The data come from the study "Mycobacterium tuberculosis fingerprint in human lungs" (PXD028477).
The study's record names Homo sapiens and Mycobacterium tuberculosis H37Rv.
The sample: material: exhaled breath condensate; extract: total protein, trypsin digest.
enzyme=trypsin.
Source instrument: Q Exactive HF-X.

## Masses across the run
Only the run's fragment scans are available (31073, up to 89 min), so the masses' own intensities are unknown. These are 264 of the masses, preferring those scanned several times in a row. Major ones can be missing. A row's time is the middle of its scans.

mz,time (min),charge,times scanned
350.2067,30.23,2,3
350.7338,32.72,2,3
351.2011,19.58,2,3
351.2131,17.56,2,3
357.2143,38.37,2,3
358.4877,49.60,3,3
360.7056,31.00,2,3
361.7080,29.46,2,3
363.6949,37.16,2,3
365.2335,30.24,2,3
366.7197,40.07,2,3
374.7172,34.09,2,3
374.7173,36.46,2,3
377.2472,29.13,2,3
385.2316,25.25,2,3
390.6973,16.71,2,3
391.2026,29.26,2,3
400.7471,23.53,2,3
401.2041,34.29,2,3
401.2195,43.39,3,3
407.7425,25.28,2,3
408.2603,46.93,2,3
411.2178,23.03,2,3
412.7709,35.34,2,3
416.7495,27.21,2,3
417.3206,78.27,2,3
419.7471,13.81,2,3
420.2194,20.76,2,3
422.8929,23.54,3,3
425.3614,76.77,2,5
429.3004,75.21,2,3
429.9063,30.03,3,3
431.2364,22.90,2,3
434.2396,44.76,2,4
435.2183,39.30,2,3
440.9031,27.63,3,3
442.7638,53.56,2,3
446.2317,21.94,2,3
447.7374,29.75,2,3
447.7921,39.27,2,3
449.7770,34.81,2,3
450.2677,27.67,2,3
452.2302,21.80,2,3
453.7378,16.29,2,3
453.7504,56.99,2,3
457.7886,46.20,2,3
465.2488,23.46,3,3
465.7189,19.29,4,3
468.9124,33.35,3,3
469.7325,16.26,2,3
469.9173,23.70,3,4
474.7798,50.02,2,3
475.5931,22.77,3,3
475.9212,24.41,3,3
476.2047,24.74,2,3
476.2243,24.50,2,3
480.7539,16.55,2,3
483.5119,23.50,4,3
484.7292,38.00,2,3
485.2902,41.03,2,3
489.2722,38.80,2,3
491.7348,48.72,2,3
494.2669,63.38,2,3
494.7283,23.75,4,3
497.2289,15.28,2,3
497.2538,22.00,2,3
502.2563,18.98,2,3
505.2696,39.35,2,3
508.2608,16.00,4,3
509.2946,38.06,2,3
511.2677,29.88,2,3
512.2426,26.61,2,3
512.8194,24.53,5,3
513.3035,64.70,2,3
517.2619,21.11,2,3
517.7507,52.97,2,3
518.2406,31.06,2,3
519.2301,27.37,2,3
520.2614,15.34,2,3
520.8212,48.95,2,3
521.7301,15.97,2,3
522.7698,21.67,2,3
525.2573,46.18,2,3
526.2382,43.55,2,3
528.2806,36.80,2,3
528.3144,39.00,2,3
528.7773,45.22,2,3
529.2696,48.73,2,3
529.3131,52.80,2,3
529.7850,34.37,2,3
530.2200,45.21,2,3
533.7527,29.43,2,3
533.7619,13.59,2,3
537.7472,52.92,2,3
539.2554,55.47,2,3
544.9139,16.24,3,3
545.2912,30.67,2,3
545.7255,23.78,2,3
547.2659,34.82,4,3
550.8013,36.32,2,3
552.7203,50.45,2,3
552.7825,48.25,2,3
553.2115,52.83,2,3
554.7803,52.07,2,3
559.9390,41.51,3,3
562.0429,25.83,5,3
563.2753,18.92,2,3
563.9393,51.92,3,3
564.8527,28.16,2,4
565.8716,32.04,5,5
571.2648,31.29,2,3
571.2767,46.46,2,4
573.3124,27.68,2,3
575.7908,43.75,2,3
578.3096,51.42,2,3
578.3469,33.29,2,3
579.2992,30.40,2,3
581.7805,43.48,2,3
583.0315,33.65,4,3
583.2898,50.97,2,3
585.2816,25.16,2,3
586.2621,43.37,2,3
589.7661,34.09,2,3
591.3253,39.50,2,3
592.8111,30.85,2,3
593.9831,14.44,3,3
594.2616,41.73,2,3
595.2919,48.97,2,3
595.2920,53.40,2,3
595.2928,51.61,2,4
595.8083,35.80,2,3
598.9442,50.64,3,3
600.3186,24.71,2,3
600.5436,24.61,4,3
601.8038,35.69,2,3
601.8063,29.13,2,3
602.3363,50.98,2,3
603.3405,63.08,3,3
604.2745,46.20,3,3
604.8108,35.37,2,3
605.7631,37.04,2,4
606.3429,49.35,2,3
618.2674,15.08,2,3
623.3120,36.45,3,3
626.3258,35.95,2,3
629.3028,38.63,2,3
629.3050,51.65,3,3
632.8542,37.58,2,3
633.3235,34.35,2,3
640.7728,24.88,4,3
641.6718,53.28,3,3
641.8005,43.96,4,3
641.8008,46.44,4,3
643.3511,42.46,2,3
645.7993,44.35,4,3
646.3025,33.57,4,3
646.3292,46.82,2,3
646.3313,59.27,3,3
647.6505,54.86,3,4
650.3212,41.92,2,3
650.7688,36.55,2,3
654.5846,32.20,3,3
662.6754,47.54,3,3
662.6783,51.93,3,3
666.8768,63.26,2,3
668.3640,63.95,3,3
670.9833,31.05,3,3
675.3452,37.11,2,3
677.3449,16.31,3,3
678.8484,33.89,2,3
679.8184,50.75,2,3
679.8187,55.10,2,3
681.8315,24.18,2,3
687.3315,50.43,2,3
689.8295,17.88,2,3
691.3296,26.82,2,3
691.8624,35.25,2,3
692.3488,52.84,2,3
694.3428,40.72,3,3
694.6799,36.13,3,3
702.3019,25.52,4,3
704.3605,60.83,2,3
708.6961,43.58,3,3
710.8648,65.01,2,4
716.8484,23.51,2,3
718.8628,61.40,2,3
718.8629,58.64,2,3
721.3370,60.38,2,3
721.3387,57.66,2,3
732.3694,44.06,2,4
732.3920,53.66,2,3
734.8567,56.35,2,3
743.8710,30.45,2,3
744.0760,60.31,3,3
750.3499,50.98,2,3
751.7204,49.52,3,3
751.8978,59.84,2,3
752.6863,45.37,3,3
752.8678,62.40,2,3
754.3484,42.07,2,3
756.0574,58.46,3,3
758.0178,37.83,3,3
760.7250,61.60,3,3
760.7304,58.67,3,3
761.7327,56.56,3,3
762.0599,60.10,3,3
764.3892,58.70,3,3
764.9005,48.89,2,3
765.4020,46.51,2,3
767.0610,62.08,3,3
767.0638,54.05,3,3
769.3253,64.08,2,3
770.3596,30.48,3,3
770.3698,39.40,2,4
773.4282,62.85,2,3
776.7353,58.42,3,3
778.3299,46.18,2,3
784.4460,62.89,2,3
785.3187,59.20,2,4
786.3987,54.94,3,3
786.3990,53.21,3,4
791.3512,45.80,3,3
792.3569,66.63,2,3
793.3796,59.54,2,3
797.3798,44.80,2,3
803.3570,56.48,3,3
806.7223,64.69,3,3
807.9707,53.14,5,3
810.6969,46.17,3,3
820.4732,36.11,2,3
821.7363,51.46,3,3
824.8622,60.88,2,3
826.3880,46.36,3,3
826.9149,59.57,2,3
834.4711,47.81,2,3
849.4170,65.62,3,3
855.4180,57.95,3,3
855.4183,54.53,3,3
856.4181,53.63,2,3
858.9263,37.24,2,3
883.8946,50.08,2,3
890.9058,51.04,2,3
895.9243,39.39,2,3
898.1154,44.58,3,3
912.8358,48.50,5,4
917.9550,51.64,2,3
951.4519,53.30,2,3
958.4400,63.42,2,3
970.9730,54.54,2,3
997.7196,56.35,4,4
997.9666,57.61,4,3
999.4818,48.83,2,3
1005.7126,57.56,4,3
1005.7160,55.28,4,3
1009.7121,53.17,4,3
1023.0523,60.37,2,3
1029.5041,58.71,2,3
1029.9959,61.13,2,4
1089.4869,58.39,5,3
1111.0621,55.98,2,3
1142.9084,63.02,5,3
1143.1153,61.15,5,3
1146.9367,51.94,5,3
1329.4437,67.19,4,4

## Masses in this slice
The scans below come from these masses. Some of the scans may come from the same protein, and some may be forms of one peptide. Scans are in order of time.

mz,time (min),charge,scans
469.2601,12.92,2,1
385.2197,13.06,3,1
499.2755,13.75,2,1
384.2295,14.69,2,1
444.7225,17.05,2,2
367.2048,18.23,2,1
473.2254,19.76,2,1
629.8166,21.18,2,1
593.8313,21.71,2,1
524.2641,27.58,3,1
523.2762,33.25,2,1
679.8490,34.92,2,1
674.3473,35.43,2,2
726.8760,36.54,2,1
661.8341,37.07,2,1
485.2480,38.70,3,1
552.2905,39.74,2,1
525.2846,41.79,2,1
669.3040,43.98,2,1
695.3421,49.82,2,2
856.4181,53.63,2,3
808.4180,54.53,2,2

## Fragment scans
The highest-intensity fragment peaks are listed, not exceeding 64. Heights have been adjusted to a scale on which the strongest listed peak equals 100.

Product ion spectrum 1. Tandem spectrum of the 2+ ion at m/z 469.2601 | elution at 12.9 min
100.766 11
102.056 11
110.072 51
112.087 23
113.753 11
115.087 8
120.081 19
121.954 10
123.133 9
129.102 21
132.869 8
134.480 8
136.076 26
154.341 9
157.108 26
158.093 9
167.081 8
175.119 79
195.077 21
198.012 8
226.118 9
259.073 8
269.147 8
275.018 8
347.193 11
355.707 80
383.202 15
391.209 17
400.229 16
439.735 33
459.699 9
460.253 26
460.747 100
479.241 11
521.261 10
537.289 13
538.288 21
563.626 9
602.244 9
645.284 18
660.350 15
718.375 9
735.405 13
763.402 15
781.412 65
Interpreted peaks:
- 110.072: imm H
- 112.087: imm R-NH3
- 120.081: imm F
- 157.108: y1-H2O
- 158.093: y1-NH3
- 175.119: y1
- 226.118: int PQ
- 269.147: y4++
- 383.202: y3-NH3
- 391.209: y6++
- 400.229: y3
- 460.253: parent-H2O++
- 460.747: parent-NH3++
- 479.241: int PFHP
- 521.261: b4-NH3
- 537.289: y4
- 538.288: b4
- 735.405: a6
- 763.402: b6
- 781.412: y6
Assignment: RPFHPQR (prob. 0.90)
Source protein: Zinc chaperone Rv0106 (Rv0106, P9WPI5, Mycobacterium tuberculosis)

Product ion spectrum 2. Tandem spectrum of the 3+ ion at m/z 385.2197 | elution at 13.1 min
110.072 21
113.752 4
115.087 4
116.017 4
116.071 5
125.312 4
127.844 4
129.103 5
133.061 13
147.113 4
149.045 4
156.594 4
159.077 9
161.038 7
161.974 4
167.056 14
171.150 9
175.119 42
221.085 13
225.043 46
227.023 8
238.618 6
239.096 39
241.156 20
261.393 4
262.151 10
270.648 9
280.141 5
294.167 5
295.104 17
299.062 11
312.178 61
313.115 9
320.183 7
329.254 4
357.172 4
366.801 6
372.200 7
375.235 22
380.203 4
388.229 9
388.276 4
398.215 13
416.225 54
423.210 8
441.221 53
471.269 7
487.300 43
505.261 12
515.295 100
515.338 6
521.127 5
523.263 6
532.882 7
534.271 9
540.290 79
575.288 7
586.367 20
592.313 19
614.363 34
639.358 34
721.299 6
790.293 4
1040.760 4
Interpreted peaks:
- 110.072: imm H
- 156.594: y2++
- 159.077: int TG
- 175.119: y1
- 270.648: y4++
- 294.167: y2-H2O
- 312.178: y2
- 320.183: y5++
- 388.229: a4
- 398.215: b4-H2O
- 416.225: b4
- 423.210: y3-H2O
- 441.221: y3
- 487.300: a5
- 515.295: b5
- 523.263: y4-NH3
- 540.290: y4
- 586.367: a6
- 614.363: b6
- 639.358: y5
Assignment: RTGTVVVEHR (prob. 0.99)
Source protein: Zinc chaperone Rv0106 (Rv0106, P9WPI5, Mycobacterium tuberculosis)

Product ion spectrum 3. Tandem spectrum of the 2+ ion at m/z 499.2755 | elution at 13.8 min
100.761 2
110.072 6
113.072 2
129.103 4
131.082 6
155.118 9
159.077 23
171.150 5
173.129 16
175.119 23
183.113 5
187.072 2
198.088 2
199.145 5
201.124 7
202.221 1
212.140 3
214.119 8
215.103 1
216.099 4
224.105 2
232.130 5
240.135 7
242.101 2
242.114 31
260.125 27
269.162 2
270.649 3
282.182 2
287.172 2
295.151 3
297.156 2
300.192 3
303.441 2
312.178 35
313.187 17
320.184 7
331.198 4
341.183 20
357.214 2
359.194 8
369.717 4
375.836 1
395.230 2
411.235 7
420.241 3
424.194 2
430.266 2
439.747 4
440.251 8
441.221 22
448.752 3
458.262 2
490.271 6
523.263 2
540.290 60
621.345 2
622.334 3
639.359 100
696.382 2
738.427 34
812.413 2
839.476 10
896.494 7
Compared with scan 2, this peptide measures about 156.10 Da lighter. Recurring here: that scan's y1, y2, y3, y4, y4++, y5 and y5++. Moved by the same mass: scan 2's b4 to 260.125 (b3 here), b5 to 359.194 (b4 here), b6 to 458.262 (b5 here).
Interpreted peaks:
- 110.072: imm H
- 131.082: a2
- 159.077: b2
- 171.150: int VV-CO
- 173.129: int TV-CO
- 175.119: y1
- 183.113: int TV-H2O
- 199.145: int VV
- 201.124: int TV
- 232.130: a3
- 242.114: b3-H2O
- 260.125: b3
- 270.649: y4++
- 282.182: int TVV-H2O
- 295.151: y2-NH3
- 300.192: int TVV
- 312.178: y2
- 320.184: y5++
- 331.198: a4
- 341.183: b4-H2O
- 357.214: int GTVV
- 359.194: b4
- 369.717: y6++
- 411.235: y7-H2O++
- 420.241: y7++
- 424.194: y3-NH3
- 430.266: a5
- 439.747: y8-H2O++
- 440.251: b5-H2O
- 441.221: y3
- 448.752: y8++
- 458.262: b5
- 490.271: parent-H2O++
- 523.263: y4-NH3
- 540.290: y4
- 621.345: y5-H2O
- 622.334: y5-NH3
- 639.359: y5
- 738.427: y6
- 839.476: y7
- 896.494: y8
Assignment: TGTVVVEHR (prob. 0.99)
Source protein: Zinc chaperone Rv0106 (Rv0106, P9WPI5, Mycobacterium tuberculosis)

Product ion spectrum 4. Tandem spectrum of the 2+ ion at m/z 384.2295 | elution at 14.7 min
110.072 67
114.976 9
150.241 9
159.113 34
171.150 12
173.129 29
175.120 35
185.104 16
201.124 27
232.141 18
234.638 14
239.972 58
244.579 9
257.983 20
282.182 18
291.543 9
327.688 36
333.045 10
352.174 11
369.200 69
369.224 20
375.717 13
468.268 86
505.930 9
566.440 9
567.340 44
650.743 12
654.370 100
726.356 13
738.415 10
Interpreted peaks:
- 110.072: imm H
- 173.129: a2
- 175.120: y1
- 201.124: b2
- 232.141: y2
- 234.638: y4++
- 282.182: b3-H2O
- 327.688: y6++
- 352.174: y3-NH3
- 369.200: y3
- 375.717: parent-NH3++
- 468.268: y4
- 567.340: y5
- 654.370: y6
Assignment: LSVVHGR (prob. 0.99)
Source protein: Orotate phosphoribosyltransferase (pyrE, P9WHK9, Mycobacterium tuberculosis)

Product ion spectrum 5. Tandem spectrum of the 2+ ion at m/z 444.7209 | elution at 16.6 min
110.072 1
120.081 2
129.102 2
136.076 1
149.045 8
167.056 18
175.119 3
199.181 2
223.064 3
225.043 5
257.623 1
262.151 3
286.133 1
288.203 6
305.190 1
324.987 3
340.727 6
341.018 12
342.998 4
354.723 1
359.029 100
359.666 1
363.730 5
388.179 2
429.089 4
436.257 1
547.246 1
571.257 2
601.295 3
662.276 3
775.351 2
Interpreted peaks:
- 110.072: imm H
- 120.081: imm F
- 175.119: y1
- 257.623: y4++
- 262.151: y2
- 286.133: y5++
- 359.666: y6++
- 388.179: y7++
- 571.257: y5
- 775.351: y7
Assignment: LGFGHDSR (prob. 0.90)
Source protein: Leucine--tRNA ligase (leuS, P9WFV1, Mycobacterium tuberculosis)

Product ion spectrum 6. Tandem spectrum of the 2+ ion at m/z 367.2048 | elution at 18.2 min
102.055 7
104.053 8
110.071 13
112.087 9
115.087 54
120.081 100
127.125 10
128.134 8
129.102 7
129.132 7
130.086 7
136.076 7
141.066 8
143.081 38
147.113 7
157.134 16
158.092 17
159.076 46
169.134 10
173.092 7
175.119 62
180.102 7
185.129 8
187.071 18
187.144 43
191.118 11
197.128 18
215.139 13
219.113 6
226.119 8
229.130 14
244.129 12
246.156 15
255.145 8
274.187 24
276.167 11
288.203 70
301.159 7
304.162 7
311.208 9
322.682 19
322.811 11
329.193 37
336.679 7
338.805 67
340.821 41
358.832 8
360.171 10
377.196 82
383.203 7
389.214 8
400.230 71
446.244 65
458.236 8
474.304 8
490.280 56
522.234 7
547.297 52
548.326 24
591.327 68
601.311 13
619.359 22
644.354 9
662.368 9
Interpreted peaks:
- 104.053: imm M
- 112.087: imm R-NH3
- 115.087: a2
- 143.081: b2
- 158.092: y1-NH3
- 175.119: y1
- 226.119: b3-H2O
- 229.130: y2-NH3
- 244.129: b3
- 246.156: y2
- 322.682: y6-H2O++
- 360.171: y3-NH3
- 377.196: y3
- 490.280: y4
- 591.327: y5
- 644.354: y6-H2O
- 662.368: y6
Assignment: AATLMAR (prob. 0.99)
Source protein: ESX-1 secretion system protein EccA1 (eccA1, P9WPH9, Mycobacterium tuberculosis)

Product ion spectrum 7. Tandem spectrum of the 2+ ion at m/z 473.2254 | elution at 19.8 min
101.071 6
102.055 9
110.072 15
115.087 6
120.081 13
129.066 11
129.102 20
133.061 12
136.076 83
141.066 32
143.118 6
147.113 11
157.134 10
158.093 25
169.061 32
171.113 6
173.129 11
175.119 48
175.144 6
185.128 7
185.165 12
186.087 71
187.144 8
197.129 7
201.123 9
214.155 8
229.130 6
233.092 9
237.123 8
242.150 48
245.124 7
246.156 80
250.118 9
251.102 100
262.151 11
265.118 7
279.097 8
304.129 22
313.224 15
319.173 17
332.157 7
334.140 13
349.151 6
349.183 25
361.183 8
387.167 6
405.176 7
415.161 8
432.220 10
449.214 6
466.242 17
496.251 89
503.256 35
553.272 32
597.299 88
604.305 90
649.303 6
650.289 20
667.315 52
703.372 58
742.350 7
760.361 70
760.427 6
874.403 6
Interpreted peaks:
- 120.081: imm F
- 136.076: imm Y
- 158.093: a2
- 169.061: b2-NH3
- 175.119: y1
- 186.087: b2
- 245.124: y2-NH3
- 262.151: y2
- 332.157: y3-NH3
- 349.151: b3
- 349.183: y3
- 496.251: y4
- 597.299: y5
- 742.350: y6-H2O
- 760.361: y6
- 874.403: y7
Assignment: ANYTFSSR (prob. 0.99)
Source protein: Secreted protein (Rv2253, O53527, Mycobacterium tuberculosis)
Likely also present: AGIVTAADAR, charge 2, m/z 472.76; its peaks: b2 129.066, b3 242.150, y2 246.156, y3 361.183, y4 432.220, y5 503.256, y6 604.305, y7 703.372

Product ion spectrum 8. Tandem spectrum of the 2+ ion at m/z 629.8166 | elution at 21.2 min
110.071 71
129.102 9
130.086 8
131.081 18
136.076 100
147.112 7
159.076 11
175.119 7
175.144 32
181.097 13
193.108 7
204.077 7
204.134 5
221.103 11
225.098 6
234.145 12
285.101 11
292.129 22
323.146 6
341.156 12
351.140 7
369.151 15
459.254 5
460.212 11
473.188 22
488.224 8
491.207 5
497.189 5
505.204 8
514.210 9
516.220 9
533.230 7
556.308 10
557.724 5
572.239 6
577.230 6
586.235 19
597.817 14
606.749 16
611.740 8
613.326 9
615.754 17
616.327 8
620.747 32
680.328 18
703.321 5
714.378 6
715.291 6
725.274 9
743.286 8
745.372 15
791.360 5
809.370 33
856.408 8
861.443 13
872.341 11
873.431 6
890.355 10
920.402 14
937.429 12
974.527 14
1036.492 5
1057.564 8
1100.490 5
Interpreted peaks:
- 110.071: imm H
- 129.102: y1-H2O
- 130.086: y1-NH3
- 147.112: y1
- 204.134: y2
- 221.103: b2-CH4SO
- 285.101: b2
- 459.254: y5
- 556.308: y6
- 597.817: parent-CH4SO++
- 613.326: y7
- 703.321: b6
- 714.378: y8
- 861.443: y9
- 974.527: y10
- 1057.564: y11-CH4SO
Assignment: HM(ox)IFTGPPGTGK (prob. 0.99)
Source protein: ESX-1 secretion system protein EccA1 (eccA1, P9WPH9, Mycobacterium tuberculosis)
Likely also present: SAYQEAM(ox)DISK, charge 2, m/z 629.78; its peaks: b2 159.076, y2 234.145, y6 680.328, y7 809.370, y8 937.429, y9 1100.490

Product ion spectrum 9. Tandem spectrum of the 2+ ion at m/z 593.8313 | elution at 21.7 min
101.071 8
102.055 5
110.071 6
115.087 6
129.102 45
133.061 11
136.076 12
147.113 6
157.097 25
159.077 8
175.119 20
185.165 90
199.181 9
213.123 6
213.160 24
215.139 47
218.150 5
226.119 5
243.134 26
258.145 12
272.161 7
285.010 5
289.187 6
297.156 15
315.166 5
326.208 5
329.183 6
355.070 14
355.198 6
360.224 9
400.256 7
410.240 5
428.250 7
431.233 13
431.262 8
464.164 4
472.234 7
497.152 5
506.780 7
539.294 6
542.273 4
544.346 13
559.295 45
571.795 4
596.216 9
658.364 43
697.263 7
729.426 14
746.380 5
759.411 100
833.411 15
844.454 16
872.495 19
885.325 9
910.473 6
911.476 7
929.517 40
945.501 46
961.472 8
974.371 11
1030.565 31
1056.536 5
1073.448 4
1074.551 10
Interpreted peaks:
- 101.071: imm Q
- 129.102: a2
- 157.097: b2
- 159.077: int TG
- 175.119: y1
- 215.139: int LT
- 258.145: b3
- 272.161: int TGL
- 297.156: b4-H2O
- 315.166: b4
- 329.183: int TVQ
- 400.256: a5
- 410.240: b5-H2O
- 428.250: b5
- 431.233: y3
- 506.780: y9-H2O++
- 542.273: y4-NH3
- 559.295: y4
- 658.364: y5
- 759.411: y6
- 872.495: y7
- 929.517: y8
- 1030.565: y9
Assignment: GVTGLTVQQQR (prob. 0.99)
Source protein: Small ribosomal subunit protein bS18B (rpsR2, P9WH47, Mycobacterium tuberculosis)
Likely also present: LLQSGNSDVVR, charge 2, m/z 594.32; its peaks: y7 746.380, y8 833.411, y9 961.472, y10 1074.551

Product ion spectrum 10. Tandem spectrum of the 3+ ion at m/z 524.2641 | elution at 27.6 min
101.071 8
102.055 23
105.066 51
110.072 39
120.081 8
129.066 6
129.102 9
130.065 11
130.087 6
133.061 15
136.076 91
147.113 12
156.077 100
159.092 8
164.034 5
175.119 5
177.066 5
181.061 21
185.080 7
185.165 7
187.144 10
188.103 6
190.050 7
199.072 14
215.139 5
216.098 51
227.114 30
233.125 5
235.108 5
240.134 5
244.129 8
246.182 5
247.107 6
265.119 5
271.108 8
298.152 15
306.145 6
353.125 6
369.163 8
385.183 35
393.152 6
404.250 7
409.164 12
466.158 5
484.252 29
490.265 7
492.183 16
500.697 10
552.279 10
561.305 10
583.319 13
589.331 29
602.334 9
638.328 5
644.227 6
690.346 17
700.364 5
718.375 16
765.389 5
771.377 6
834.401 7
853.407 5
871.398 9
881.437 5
Interpreted peaks:
- 101.071: imm Q
- 102.055: imm E
- 120.081: imm F
- 129.102: y1-H2O
- 130.087: y1-NH3
- 136.076: imm Y
- 147.113: y1
- 244.129: b2
- 246.182: y2
- 404.250: y4
- 490.265: b4
- 561.305: b5
- 589.331: y6
- 690.346: b6
- 700.364: y7-H2O
- 718.375: y7
- 853.407: b7
- 881.437: y8
Assignment: KDFVAEYEGQSAVK (prob. 0.99)
Source protein: ESX-1 secretion system protein EccA1 (eccA1, P9WPH9, Mycobacterium tuberculosis)

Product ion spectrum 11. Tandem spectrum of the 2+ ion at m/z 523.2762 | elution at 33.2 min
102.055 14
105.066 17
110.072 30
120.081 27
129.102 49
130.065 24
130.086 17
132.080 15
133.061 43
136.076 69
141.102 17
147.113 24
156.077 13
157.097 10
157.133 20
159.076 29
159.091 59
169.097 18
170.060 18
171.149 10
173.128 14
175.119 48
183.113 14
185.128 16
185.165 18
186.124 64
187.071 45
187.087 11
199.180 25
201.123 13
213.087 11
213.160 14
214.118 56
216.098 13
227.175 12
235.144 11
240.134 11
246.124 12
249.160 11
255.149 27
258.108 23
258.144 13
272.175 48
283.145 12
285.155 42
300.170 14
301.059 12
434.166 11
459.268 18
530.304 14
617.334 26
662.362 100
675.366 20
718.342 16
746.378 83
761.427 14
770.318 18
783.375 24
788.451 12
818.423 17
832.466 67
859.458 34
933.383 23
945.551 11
Interpreted peaks:
- 102.055: imm E
- 159.091: imm W
- 175.119: y1
- 216.098: int SAG
- 272.175: a2
- 285.155: int GGGL
- 300.170: b2
- 459.268: y5
- 530.304: y6
- 617.334: y7
- 746.378: y8
- 859.458: y9
Assignment: WLESAGGGLR (prob. 0.99)
Source protein: Zinc chaperone Rv0106 (Rv0106, P9WPI5, Mycobacterium tuberculosis)

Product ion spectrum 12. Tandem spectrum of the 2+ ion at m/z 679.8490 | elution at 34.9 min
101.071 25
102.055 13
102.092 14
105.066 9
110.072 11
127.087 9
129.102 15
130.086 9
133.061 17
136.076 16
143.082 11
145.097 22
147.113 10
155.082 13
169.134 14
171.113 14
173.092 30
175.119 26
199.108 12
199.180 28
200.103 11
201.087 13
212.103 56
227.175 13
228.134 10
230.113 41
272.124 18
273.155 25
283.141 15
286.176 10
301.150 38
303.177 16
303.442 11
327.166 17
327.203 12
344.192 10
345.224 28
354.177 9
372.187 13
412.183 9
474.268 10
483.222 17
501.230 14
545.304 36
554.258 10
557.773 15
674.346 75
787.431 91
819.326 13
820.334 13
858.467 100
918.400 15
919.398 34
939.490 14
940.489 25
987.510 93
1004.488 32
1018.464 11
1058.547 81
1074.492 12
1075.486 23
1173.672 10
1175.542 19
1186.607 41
Interpreted peaks:
- 102.055: imm E
- 143.082: int AA
- 145.097: a2
- 155.082: b2-H2O
- 171.113: int GL
- 173.092: b2
- 175.119: y1
- 200.103: int GAA
- 201.087: int AE
- 212.103: b3-H2O
- 230.113: b3
- 272.124: int AAE
- 273.155: a4
- 283.141: b4-H2O
- 301.150: b4
- 344.192: a5
- 345.224: y3
- 354.177: b5-H2O
- 372.187: b5
- 474.268: y4
- 483.222: b6-H2O
- 501.230: b6
- 545.304: y5
- 554.258: b7-H2O
- 674.346: y6
- 787.431: y7
- 858.467: y8
- 987.510: y9
- 1058.547: y10
- 1186.607: y12
Assignment: ATGAAEAIEAEGLR (prob. 0.99)
Source protein: Orotate phosphoribosyltransferase (pyrE, P9WHK9, Mycobacterium tuberculosis)

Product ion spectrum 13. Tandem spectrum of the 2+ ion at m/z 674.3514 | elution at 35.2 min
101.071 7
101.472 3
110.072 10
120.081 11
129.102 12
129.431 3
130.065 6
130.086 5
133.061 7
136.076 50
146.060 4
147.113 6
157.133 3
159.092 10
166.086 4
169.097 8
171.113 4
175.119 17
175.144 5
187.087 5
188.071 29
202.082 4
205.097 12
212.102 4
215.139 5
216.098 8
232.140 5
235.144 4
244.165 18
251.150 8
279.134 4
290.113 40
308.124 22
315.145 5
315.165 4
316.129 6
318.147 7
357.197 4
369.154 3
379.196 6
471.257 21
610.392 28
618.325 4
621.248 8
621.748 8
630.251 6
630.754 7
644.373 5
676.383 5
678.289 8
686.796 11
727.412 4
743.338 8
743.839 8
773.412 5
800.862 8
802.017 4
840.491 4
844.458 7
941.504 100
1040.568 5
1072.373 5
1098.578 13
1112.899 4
Interpreted peaks:
- 101.071: imm Q
- 136.076: imm Y
- 169.097: int PA
- 175.119: y1
- 290.113: b3-H2O
- 308.124: b3
- 471.257: y8++
- 644.373: y5
- 773.412: y6
- 844.458: y7
- 941.504: y8
- 1040.568: y9
Assignment: GSYVPAEQVIER (prob. 0.99)
Source protein: Leucine--tRNA ligase (leuS, P9WFV1, Mycobacterium tuberculosis)

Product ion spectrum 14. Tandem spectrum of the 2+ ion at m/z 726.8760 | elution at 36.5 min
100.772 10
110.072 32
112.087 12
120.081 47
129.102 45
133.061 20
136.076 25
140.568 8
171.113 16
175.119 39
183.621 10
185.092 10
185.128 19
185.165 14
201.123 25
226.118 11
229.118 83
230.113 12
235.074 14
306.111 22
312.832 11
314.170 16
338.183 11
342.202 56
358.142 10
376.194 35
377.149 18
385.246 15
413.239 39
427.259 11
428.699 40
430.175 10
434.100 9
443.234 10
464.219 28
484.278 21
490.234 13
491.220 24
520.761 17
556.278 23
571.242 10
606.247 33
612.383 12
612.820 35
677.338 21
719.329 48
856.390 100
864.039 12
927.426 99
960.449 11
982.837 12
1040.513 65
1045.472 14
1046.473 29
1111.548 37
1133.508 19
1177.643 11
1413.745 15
Interpreted peaks:
- 110.072: imm H
- 112.087: imm R-NH3
- 175.119: y1
- 185.128: int LA
- 201.123: a2
- 229.118: b2
- 314.170: int ELA
- 342.202: b3
- 376.194: y3
- 385.246: a4
- 413.239: b4
- 428.699: y7++
- 464.219: y8++
- 491.220: y4
- 520.761: y9++
- 556.278: y10++
- 606.247: y5
- 612.820: y11++
- 677.338: y12++
- 719.329: y6
- 856.390: y7
- 927.426: y8
- 1040.513: y9
- 1111.548: y10
Assignment: VELALAHLDDNSR (prob. 0.99)
Source protein: Zinc chaperone Rv0106 (Rv0106, P9WPI5, Mycobacterium tuberculosis)

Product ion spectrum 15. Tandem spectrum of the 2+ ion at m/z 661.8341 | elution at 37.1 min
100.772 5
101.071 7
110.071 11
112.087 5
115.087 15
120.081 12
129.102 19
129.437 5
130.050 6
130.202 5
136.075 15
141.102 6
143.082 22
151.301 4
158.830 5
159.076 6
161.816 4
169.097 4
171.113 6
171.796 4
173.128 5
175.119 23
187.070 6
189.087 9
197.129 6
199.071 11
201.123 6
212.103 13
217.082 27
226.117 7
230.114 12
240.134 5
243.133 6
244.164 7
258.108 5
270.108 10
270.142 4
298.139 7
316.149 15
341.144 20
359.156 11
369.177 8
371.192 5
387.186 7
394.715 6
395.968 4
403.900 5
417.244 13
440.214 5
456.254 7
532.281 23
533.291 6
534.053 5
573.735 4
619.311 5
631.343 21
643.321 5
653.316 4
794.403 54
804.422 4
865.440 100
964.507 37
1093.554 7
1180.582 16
Interpreted peaks:
- 112.087: imm R-NH3
- 115.087: a2
- 136.075: imm Y
- 143.082: b2
- 159.076: int AS
- 171.113: int VA
- 175.119: y1
- 189.087: int SE-CO
- 199.071: int SE-H2O
- 212.103: b3-H2O
- 217.082: int SE
- 230.114: b3
- 243.133: int LE
- 298.139: int SEV-H2O
- 316.149: int SEV
- 341.144: b4-H2O
- 359.156: b4
- 387.186: int ASEV
- 417.244: y3
- 440.214: b5-H2O
- 631.343: y5
- 653.316: parent-NH3++
- 794.403: y6
- 865.440: y7
- 964.507: y8
- 1093.554: y9
- 1180.582: y10
Assignment: AASEVAYVDLER (prob. 0.99)
Source protein: Zinc chaperone Rv0106 (Rv0106, P9WPI5, Mycobacterium tuberculosis)

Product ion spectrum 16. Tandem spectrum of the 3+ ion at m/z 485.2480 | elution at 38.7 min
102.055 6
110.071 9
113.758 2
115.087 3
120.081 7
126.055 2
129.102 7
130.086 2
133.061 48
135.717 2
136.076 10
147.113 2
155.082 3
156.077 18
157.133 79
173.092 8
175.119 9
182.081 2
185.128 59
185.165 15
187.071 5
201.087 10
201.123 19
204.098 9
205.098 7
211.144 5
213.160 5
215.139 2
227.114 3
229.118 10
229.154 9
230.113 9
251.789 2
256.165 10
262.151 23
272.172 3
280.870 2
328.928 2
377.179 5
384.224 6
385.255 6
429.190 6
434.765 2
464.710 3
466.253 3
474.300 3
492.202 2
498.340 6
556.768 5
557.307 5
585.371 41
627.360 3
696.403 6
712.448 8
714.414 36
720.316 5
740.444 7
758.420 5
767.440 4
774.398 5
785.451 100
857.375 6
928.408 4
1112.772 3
Relative to scan 14, this peptide measures about 0.98 Da heavier. Recurring here: scan 14's b2 and y1. Shifted by that mass, divided by the ion's charge: scan 14's y3 to 377.179, y4 to 492.202, y6 to 720.316, y7 to 857.375, y7++ to 429.190.
Interpreted peaks:
- 102.055: imm E
- 110.071: imm H
- 175.119: y1
- 201.123: a2
- 229.118: b2
- 262.151: y2
- 377.179: y3
- 429.190: y7++
- 464.710: y8++
- 492.202: y4
- 556.768: y10++
- 720.316: y6
- 857.375: y7
- 928.408: y8
Assignment: VELALAHLDDN(deam)SR (prob. 0.90)
Source protein: Zinc chaperone Rv0106 (Rv0106, P9WPI5, Mycobacterium tuberculosis)

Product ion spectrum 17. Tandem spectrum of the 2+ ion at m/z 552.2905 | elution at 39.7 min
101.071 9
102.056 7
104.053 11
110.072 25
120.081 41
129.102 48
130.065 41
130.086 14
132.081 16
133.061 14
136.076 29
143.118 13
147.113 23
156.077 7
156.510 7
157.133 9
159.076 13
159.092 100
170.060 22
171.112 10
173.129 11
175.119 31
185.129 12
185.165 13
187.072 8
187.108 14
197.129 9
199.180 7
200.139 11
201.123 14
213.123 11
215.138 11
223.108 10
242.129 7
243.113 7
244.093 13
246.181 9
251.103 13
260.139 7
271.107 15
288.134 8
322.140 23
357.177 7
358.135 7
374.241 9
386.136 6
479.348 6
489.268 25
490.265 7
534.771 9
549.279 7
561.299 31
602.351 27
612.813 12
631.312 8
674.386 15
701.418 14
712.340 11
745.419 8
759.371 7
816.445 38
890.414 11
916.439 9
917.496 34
Interpreted peaks:
- 101.071: imm Q
- 129.102: y1-H2O
- 130.086: y1-NH3
- 147.113: y1
- 159.092: imm W
- 246.181: y2
- 260.139: a2
- 288.134: b2
- 357.177: int IDQ
- 374.241: y3
- 489.268: y4
- 602.351: y5
- 701.418: y6
- 816.445: y7
- 917.496: y8
Assignment: WTDVIDQVK (prob. 0.99)
Source protein: ESX-1 secretion system protein EccA1 (eccA1, P9WPH9, Mycobacterium tuberculosis)

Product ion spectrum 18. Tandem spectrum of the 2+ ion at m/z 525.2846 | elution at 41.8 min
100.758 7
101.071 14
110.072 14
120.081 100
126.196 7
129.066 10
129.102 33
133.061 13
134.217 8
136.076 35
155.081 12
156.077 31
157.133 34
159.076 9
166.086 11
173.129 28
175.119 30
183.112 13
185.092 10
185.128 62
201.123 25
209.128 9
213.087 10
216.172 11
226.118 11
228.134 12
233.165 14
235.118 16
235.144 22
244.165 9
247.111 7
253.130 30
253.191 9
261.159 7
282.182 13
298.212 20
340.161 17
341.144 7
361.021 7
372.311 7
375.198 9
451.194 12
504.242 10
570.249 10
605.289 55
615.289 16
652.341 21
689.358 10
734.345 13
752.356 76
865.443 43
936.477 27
Interpreted peaks:
- 120.081: imm F
- 157.133: a2
- 175.119: y1
- 185.128: b2
- 233.165: int LF-CO
- 261.159: int LF
- 298.212: b3
- 375.198: y3
- 504.242: y4
- 605.289: y5
- 734.345: y6-H2O
- 752.356: y6
- 865.443: y7
- 936.477: y8
Assignment: LALFTEAER (prob. 0.99)
Source protein: ESX-1 secretion system protein EccA1 (eccA1, P9WPH9, Mycobacterium tuberculosis)

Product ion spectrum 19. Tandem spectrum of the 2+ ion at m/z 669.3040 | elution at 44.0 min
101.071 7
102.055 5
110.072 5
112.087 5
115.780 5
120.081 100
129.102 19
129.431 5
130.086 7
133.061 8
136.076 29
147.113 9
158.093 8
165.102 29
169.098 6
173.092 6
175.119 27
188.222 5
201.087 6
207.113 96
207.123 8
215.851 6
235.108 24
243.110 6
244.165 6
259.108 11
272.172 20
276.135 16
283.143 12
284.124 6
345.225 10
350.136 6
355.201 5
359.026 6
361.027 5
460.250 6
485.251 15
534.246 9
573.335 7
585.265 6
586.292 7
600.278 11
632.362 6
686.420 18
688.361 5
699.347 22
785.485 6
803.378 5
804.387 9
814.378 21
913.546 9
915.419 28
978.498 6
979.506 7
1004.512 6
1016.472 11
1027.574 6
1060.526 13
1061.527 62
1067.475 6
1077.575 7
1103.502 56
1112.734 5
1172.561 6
Interpreted peaks:
- 112.087: imm R-NH3
- 120.081: imm F
- 136.076: imm Y
- 158.093: y1-NH3
- 175.119: y1
- 207.113: a2
- 235.108: b2
- 485.251: y3
- 600.278: y4
- 699.347: y5
- 814.378: y6
- 915.419: y7
- 1016.472: y8
- 1103.502: y9
Assignment: SFSTTDVDFYR (prob. 0.99)
Source protein: Leucine--tRNA ligase (leuS, P9WFV1, Mycobacterium tuberculosis)
Likely also present: FQGSLDDLDAVR, charge 2, m/z 668.33; its peaks: b2 276.135, y3 345.225, y4 460.250, y5 573.335, y6 688.361, y10 1060.526

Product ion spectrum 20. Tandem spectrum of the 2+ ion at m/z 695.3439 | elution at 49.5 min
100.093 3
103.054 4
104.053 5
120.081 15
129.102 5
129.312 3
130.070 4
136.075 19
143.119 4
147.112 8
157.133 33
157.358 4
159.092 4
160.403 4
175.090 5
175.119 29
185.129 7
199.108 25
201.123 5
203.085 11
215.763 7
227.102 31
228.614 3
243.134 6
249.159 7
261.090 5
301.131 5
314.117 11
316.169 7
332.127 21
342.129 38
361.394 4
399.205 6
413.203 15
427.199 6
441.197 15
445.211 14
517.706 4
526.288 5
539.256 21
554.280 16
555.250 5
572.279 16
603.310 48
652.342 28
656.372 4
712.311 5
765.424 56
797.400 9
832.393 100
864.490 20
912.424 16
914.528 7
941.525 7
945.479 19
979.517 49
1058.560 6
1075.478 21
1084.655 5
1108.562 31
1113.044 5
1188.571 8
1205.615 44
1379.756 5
Interpreted peaks:
- 104.053: imm M
- 136.075: imm Y
- 175.119: y1
- 261.090: b2
- 314.117: b3-H2O
- 316.169: int MAL
- 332.127: b3
- 427.199: b4-H2O
- 445.211: b4
- 555.250: y5-NH3
- 572.279: y5
- 832.393: y7
- 945.479: y8
- 1058.560: y9
Assignment: EMALLPYPGQDR (prob. 0.99)
Source protein: Small ribosomal subunit protein bS18B (rpsR2, P9WH47, Mycobacterium tuberculosis)

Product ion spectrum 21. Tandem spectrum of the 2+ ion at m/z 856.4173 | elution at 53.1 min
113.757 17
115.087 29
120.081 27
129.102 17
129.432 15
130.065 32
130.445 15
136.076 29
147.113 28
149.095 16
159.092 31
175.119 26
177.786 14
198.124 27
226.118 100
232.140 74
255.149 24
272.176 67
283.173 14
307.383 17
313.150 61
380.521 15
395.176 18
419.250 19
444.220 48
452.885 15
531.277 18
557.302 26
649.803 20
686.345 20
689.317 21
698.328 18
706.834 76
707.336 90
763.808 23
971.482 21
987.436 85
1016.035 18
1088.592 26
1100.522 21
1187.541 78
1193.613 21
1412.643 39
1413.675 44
Interpreted peaks:
- 159.092: imm W
- 175.119: y1
- 198.124: int PQ-CO
- 226.118: int PQ
- 232.140: y2
- 272.176: a2
- 313.150: int PQS
- 444.220: y4
- 557.302: y5
- 649.803: y12-NH3++
- 686.345: y6
- 698.328: y13-NH3++
- 706.834: y13++
- 707.336: y13++ M+1
- 987.436: y9
- 1100.522: y10
- 1187.541: y11
Assignment: WLPQSLGEDELPDGR (prob. 0.99)
Source protein: Zinc chaperone Rv0106 (Rv0106, P9WPI5, Mycobacterium tuberculosis)

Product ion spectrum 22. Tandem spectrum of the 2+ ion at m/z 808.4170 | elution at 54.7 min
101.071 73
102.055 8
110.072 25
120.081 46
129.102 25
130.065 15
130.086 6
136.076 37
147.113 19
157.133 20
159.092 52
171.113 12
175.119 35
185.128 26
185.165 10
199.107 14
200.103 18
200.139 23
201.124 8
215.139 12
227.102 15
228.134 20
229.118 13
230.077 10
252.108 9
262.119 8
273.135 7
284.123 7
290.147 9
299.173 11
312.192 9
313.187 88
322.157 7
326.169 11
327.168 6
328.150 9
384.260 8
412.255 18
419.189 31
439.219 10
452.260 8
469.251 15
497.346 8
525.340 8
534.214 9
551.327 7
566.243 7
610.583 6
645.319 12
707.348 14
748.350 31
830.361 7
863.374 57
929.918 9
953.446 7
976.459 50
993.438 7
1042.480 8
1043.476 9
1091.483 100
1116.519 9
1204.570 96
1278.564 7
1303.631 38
Interpreted peaks:
- 101.071: imm Q
- 102.055: imm E
- 157.133: a2
- 175.119: y1
- 185.128: b2
- 200.103: int AQ
- 200.139: int QV-CO
- 201.124: int LD-CO
- 215.139: int TL
- 228.134: int QV
- 229.118: int LD
- 290.147: y2
- 299.173: int AQV
- 313.187: b3
- 384.260: a4
- 412.255: b4
- 419.189: y3
- 497.346: a5
- 525.340: b5
- 534.214: y4
- 707.348: y12-H2O++
- 748.350: y6
- 863.374: y7
- 976.459: y8
- 1091.483: y9
- 1204.570: y10
- 1303.631: y11
Assignment: LAQVLDIDTLDEDR (prob. 0.90)
Source protein: ESX-1 secretion system protein EccA1 (eccA1, P9WPH9, Mycobacterium tuberculosis)

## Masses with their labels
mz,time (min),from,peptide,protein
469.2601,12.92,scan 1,RPFHPQR,Rv0106
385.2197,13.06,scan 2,RTGTVVVEHR,Rv0106
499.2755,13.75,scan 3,TGTVVVEHR,Rv0106
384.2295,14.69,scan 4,LSVVHGR,pyrE
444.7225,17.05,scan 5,LGFGHDSR,leuS
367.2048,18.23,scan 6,AATLMAR,eccA1
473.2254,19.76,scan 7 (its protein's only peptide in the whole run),ANYTFSSR,Secreted protein (O53527) (rests on one peptide)
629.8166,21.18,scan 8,HM(ox)IFTGPPGTGK,eccA1
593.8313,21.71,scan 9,GVTGLTVQQQR,rpsR2
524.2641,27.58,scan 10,KDFVAEYEGQSAVK,eccA1
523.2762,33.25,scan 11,WLESAGGGLR,Rv0106
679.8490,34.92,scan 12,ATGAAEAIEAEGLR,pyrE
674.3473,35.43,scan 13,GSYVPAEQVIER,leuS
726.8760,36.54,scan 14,VELALAHLDDNSR,Rv0106
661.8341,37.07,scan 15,AASEVAYVDLER,Rv0106
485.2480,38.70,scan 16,VELALAHLDDN(deam)SR,Rv0106
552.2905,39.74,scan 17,WTDVIDQVK,eccA1
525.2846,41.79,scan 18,LALFTEAER,eccA1
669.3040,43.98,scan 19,SFSTTDVDFYR,leuS
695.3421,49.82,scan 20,EMALLPYPGQDR,rpsR2
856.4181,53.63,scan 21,WLPQSLGEDELPDGR,Rv0106
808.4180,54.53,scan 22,LAQVLDIDTLDEDR,eccA1

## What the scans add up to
- Scans 1, 2, 3, 11, 14, 15, 16 and 21: 7 peptides of Zinc chaperone Rv0106 (Rv0106, P9WPI5, Mycobacterium tuberculosis). These scans cover residues 24-33, 140-154, 199-211, 244-250, 280-289 and 301-312 of its 398 residues.
- Scans 4 and 12: 2 peptides of Orotate phosphoribosyltransferase (pyrE, P9WHK9, Mycobacterium tuberculosis). These scans cover residues 16-22 and 153-166 of its 179 residues.
- Scans 5, 13 and 19: 3 peptides of Leucine--tRNA ligase (leuS, P9WFV1, Mycobacterium tuberculosis). These scans cover residues 152-159, 161-171 and 707-718 of its 969 residues.
- Scans 6, 8, 10, 17, 18 and 22: 6 peptides of ESX-1 secretion system protein EccA1 (eccA1, P9WPH9, Mycobacterium tuberculosis). These scans cover residues 149-157, 182-190, 308-314, 329-340, 368-381 and 536-549 of its 573 residues.
- Scans 9 and 20: 2 peptides of Small ribosomal subunit protein bS18B (rpsR2, P9WH47, Mycobacterium tuberculosis). These scans cover residues 48-58 and 69-80 of its 88 residues.